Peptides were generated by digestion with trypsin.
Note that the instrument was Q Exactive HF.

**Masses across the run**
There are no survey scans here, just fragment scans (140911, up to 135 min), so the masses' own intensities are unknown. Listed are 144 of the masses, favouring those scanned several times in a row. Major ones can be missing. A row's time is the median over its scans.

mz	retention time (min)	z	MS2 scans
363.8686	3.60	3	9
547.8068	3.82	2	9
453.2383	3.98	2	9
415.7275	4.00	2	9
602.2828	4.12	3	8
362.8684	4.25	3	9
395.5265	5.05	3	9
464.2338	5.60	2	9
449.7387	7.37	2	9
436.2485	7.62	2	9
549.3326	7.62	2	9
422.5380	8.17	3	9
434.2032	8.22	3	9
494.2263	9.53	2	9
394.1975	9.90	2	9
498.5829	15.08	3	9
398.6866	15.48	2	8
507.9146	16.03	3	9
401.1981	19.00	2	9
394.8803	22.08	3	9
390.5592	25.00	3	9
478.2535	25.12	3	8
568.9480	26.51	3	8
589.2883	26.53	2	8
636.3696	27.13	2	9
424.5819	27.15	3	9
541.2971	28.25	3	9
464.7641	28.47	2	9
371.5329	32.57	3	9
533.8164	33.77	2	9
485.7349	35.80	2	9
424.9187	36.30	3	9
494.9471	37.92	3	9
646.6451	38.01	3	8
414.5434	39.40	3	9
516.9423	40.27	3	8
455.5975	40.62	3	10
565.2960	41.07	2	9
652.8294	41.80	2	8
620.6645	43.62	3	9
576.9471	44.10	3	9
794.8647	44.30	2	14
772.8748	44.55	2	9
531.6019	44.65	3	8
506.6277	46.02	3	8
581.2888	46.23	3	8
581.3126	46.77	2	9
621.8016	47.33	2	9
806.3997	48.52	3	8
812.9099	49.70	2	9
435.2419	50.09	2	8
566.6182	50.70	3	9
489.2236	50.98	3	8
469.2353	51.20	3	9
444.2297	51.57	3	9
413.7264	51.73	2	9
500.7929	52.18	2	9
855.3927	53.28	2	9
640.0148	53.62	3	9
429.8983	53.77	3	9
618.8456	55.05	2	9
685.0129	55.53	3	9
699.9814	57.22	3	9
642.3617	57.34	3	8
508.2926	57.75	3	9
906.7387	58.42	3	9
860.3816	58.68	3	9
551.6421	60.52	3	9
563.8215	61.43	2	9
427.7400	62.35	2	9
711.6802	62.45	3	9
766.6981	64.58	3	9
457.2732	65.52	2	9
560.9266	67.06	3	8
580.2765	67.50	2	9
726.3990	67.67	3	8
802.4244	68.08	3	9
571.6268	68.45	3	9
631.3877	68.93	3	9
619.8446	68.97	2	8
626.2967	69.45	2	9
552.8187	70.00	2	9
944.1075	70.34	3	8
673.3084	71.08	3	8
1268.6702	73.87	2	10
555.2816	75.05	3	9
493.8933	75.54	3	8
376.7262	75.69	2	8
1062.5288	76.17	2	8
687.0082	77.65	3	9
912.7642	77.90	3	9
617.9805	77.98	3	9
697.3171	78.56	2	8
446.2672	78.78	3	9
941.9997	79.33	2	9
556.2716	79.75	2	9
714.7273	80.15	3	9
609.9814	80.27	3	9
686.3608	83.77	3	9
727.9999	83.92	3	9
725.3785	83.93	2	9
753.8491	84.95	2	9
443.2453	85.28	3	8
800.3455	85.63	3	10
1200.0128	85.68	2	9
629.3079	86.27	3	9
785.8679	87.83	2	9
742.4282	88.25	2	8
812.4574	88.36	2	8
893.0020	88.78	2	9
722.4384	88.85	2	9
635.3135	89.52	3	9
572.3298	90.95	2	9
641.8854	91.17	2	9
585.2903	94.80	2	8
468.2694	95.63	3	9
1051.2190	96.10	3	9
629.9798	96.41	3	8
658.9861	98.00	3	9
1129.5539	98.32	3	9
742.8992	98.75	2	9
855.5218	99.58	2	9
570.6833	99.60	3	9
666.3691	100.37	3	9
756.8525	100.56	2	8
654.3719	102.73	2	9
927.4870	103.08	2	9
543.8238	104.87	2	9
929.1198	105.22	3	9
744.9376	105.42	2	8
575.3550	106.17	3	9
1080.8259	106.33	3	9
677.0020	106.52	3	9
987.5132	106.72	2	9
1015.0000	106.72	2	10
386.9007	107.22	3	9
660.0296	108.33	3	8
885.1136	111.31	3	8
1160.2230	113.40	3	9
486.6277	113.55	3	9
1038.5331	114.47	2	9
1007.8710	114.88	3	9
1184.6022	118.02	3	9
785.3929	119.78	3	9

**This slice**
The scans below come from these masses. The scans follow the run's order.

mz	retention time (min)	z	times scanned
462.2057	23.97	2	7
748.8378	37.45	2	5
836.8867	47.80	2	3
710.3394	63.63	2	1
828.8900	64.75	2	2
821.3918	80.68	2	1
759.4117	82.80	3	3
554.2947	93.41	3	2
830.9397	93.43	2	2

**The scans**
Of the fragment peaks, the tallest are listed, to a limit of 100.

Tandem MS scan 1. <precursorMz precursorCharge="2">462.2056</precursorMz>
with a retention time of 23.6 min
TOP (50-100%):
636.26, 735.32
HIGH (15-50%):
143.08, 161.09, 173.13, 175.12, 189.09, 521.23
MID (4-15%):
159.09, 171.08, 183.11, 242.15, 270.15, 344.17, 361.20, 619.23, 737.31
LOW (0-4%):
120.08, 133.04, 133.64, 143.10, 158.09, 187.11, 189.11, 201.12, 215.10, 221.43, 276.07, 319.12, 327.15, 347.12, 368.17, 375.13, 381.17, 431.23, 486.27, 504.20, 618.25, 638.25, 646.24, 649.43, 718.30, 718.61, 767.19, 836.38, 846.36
Labelled peaks: Imm-C(cam) (133.04), y1-NH3+ (158.09), Imm-W (159.09), a2+ (161.09), b2-H2O+ (171.08), int. TV-CO (173.13), y1+ (175.12), int. TV-H2O (183.11), int. VD-CO (187.11), b2+ (189.09), int. TV (201.12), int. VD (215.10), b3-H2O+ (270.15), int. DC(+57.02) (276.07), int. C(+57.02)W-CO (319.12), y2-NH3+ (344.17), int. C(+57.02)W (347.12), y2+ (361.20), y5++ (368.17), int. VDC(+57.02) (375.13), y3-NH3+ (504.20), y3+ (521.23), y4-NH3+ (619.23), y4+ (636.26), y5-NH3+ (718.30), y5+ (735.32), y6+ (836.38)
Possible peptides:
  STVDC(+57.02)WR - confident, 98%

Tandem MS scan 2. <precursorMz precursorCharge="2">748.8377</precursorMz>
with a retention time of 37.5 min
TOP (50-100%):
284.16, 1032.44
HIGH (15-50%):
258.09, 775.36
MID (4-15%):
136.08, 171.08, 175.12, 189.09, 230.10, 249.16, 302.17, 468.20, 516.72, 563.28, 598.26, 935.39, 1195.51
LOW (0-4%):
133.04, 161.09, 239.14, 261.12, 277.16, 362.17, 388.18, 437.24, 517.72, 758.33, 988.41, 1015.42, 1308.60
Labelled peaks: -
Possible peptides: unknown

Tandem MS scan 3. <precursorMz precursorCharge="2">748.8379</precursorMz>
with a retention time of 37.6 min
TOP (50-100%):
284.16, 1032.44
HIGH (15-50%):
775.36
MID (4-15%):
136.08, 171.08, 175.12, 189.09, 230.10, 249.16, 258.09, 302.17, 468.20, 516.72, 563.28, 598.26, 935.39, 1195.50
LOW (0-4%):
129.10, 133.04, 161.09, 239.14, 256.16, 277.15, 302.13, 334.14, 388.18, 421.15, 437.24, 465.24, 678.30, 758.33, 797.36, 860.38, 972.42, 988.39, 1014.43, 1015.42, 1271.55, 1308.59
Labelled peaks: -
Possible peptides: unassigned

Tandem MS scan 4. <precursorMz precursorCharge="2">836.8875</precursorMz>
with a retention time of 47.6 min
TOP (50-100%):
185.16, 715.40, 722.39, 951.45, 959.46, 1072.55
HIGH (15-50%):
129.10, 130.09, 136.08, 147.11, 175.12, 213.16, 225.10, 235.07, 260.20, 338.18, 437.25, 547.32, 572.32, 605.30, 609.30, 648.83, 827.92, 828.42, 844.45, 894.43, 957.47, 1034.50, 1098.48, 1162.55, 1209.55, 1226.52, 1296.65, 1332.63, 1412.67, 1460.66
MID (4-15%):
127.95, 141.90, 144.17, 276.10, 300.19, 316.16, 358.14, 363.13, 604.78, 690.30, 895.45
Labelled peaks: Imm-Y (136.08), y1+ (175.12), a2+ (185.16), b2+ (213.16), b3+ (300.19), y2+ (338.18), int. SM(+15.99)Q (363.13), y3+ (437.25), y11-H2O++ (604.78), y5+ (609.30), y6+ (722.39), y8+ (894.43), y9+ (951.45), y10+ (1098.48), y11-CH4SO+ (1162.55), y11+ (1226.52)
Possible peptides:
  VISM(+15.99)QM(+15.99)GGDLGDVYR - confident, 99%

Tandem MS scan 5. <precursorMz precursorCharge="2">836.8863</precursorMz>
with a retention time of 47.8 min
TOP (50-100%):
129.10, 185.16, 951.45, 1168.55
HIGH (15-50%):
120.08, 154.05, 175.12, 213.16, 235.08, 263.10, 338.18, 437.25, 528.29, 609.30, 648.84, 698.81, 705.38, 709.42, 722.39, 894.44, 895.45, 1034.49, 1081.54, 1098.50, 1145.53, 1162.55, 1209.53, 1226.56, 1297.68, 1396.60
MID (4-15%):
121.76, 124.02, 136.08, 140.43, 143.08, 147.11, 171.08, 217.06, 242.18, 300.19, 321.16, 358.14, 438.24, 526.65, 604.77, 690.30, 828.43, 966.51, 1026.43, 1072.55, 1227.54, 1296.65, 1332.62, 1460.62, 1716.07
The same precursor as scan 4 and at about the same time. Recurring here: scan 4's y1+, y2+, y3+, y5+, y6+, y8+, y9+ and y10+.
Labelled peaks: Imm-Y (136.08), y1+ (175.12), a2+ (185.16), b2+ (213.16), int. SM(+15.99)-H2O (217.06), int. SM(+15.99) (235.08), b3+ (300.19), y2-NH3+ (321.16), y2+ (338.18), y3+ (437.25), y11-H2O++ (604.77), y5+ (609.30), y6+ (722.39), y8+ (894.44), y9+ (951.45), y10-CH4SO+ (1034.49), y10+ (1098.50), y11-NH3+ (1209.53), y11+ (1226.56), y13+ (1460.62)
Possible peptides:
  VISM(+15.99)QM(+15.99)GGDLGDVYR - confident, 99%

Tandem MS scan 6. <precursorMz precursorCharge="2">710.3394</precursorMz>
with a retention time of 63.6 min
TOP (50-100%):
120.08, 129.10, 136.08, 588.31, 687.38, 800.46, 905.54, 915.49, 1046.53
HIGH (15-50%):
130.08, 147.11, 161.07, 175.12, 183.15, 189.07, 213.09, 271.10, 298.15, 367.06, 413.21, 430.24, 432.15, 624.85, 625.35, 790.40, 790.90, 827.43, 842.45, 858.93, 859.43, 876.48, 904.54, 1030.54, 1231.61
Labelled peaks: a2+ (161.07), y1+ (175.12), b2+ (189.07), y4-NH3+ (413.21), y4+ (430.24), y6+ (588.31), y7+ (687.38), y8+ (800.46), y9+ (915.49), y10+ (1046.53), y13+ (1231.61)
Possible peptides:
  GMGGAMDLVSAPGTR - confident, 99%

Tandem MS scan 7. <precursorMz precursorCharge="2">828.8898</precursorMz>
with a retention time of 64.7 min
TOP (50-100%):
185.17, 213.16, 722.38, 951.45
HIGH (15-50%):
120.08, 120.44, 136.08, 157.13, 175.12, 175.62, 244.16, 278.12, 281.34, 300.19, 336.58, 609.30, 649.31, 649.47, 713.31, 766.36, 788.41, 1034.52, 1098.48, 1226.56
Compared with scan 5, this peptide measures about 15.99 Da lighter. The peaks in common include scan 5's b2+, b3+, y1+, y5+, y6+, y9+, y10+ and y11+.
Labelled peaks: Imm-Y (136.08), y1+ (175.12), a2+ (185.17), b2+ (213.16), b3+ (300.19), y5+ (609.30), y6+ (722.38), y9+ (951.45), y10+ (1098.48), y11+ (1226.56)
Possible peptides:
  VISMQM(+15.99)GGDLGDVYR - confident, 99%

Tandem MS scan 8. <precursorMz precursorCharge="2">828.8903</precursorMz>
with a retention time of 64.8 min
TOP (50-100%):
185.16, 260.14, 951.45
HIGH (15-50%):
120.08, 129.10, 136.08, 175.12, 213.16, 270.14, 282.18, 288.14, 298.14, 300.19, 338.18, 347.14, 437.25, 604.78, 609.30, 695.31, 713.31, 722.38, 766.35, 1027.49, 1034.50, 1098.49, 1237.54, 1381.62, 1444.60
The same precursor as scan 7 and at about the same time. Shared peaks include scan 7's b2+, b3+, y1+, y5+, y6+, y9+ and y10+.
Labelled peaks: Imm-Y (136.08), y1+ (175.12), a2+ (185.16), b2+ (213.16), b3-H2O+ (282.18), b3+ (300.19), y2+ (338.18), int. SMQ (347.14), y3+ (437.25), y11-H2O++ (604.78), y5+ (609.30), y6+ (722.38), y9+ (951.45), y10+ (1098.49), y13+ (1444.60)
Possible peptides:
  VISMQM(+15.99)GGDLGDVYR - confident, 99%

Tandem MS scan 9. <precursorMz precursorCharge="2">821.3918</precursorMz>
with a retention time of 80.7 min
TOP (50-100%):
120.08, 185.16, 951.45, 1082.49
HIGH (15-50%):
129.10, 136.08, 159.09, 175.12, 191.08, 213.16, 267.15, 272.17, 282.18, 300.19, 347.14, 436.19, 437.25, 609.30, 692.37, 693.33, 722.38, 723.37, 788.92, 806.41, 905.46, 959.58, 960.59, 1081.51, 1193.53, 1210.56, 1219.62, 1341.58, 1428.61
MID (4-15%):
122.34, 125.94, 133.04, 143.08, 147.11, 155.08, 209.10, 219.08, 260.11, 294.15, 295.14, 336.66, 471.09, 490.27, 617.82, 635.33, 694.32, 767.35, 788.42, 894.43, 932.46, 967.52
Labelled peaks: Imm-Y (136.08), y1+ (175.12), a2+ (185.16), int. SM-CO (191.08), b2+ (213.16), int. SM (219.08), int. MQ (260.11), b3-H2O+ (282.18), b3+ (300.19), int. SMQ (347.14), y3+ (437.25), y5+ (609.30), y6+ (722.38), y8+ (894.43), y9+ (951.45), y10+ (1082.49), y11-NH3+ (1193.53), y11+ (1210.56), y12+ (1341.58), y13+ (1428.61)
Possible peptides:
  VISMQMGGDLGDVYR selected as M+1 - confident, 99%

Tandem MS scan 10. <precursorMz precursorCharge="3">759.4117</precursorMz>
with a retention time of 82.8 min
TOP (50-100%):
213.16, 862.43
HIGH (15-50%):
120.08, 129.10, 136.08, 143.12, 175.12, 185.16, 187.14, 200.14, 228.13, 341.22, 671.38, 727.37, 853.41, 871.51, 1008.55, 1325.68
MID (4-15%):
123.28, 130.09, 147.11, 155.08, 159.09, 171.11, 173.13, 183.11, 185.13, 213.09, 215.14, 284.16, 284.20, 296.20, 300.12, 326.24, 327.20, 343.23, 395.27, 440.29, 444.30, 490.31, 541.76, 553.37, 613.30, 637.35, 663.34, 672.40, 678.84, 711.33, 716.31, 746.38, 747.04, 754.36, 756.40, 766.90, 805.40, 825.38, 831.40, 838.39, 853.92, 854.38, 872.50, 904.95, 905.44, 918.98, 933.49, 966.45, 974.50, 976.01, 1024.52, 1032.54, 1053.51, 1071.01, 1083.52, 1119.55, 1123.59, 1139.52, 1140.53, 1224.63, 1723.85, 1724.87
Labelled peaks: y1+ (175.12), int. IA (185.13), a2+ (185.16), int. LN-CO (200.14), int. PD (213.09), b2+ (213.16), int. LN (228.13), int. PDS (300.12), b3+ (326.24), int. LLN (341.22), b4+ (440.29), b5+ (553.37), y13++ (663.34), y7+ (671.38), y15++ (756.40), y16-NH3++ (805.40), y17-H2O++ (853.41), y17-NH3++ (853.92), y17++ (862.43), y9+ (871.51), y18++ (918.98), y19++ (976.01), y10+ (1008.55), y20++ (1032.54), y11+ (1123.59), y12+ (1224.63), y13+ (1325.68), y17+ (1723.85), y17+ 13C (1724.87)
Possible peptides:
  VLLNLPDSVTTDHISPAGSIAR - confident, 99%

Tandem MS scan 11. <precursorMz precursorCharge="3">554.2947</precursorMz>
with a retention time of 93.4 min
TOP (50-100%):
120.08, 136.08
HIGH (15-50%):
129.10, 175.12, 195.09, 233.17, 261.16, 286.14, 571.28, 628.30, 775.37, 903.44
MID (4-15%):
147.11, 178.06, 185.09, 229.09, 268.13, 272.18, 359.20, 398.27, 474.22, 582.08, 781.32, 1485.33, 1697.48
Labelled peaks: Imm-F (120.08), y1+ (175.12), int. PS (185.09), a2+ (233.17), b2+ (261.16), y2+ (272.18), y5++ (286.14), y3+ (359.20), y4+ (474.22), y5+ (571.28), y6+ (628.30), y7+ (775.37), y9+ (903.44)
Possible peptides:
  IFVPSTIGAFGPDSPR - confident, 99%

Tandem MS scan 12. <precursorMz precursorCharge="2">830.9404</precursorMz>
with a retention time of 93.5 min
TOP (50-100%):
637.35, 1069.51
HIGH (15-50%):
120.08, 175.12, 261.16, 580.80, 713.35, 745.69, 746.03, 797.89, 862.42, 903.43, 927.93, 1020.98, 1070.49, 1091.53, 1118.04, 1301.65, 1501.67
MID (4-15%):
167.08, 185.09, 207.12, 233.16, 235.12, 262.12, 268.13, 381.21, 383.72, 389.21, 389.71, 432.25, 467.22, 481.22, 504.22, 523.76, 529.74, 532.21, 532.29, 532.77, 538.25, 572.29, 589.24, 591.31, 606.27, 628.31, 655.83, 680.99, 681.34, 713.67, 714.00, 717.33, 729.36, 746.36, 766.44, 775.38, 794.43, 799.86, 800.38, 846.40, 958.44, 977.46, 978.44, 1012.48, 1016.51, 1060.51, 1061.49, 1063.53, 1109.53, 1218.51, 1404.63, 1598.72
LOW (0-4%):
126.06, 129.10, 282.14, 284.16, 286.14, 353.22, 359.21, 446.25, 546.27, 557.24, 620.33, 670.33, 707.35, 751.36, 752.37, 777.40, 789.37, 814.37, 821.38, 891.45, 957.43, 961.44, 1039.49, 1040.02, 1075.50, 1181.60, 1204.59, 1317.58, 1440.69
The same neutral mass as scan 11, at another charge and at about the same time. The peaks in common include that scan's b2+, y1+, y3+, y6+, y7+ and y9+.
Labelled peaks: Imm-F (120.08), y1+ (175.12), a2+ (233.16), b2+ (261.16), y3+ (359.21), y6+ (628.31), y7+ (775.38), y9+ (903.43), y10+ (1016.51), y12+ (1204.59), y13+ (1301.65)
Possible peptides:
  IFVPSTIGAFGPDSPR - fairly confident, 90%

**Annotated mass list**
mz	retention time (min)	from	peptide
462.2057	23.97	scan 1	STVDC(+57.02)WR
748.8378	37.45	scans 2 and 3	no label
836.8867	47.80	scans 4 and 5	VISM(+15.99)QM(+15.99)GGDLGDVYR
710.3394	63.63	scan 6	GMGGAMDLVSAPGTR
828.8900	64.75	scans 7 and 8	VISMQM(+15.99)GGDLGDVYR
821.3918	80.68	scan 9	VISMQMGGDLGDVYR selected as M+1
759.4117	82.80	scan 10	VLLNLPDSVTTDHISPAGSIAR
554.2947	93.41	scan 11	IFVPSTIGAFGPDSPR
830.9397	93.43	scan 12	IFVPSTIGAFGPDSPR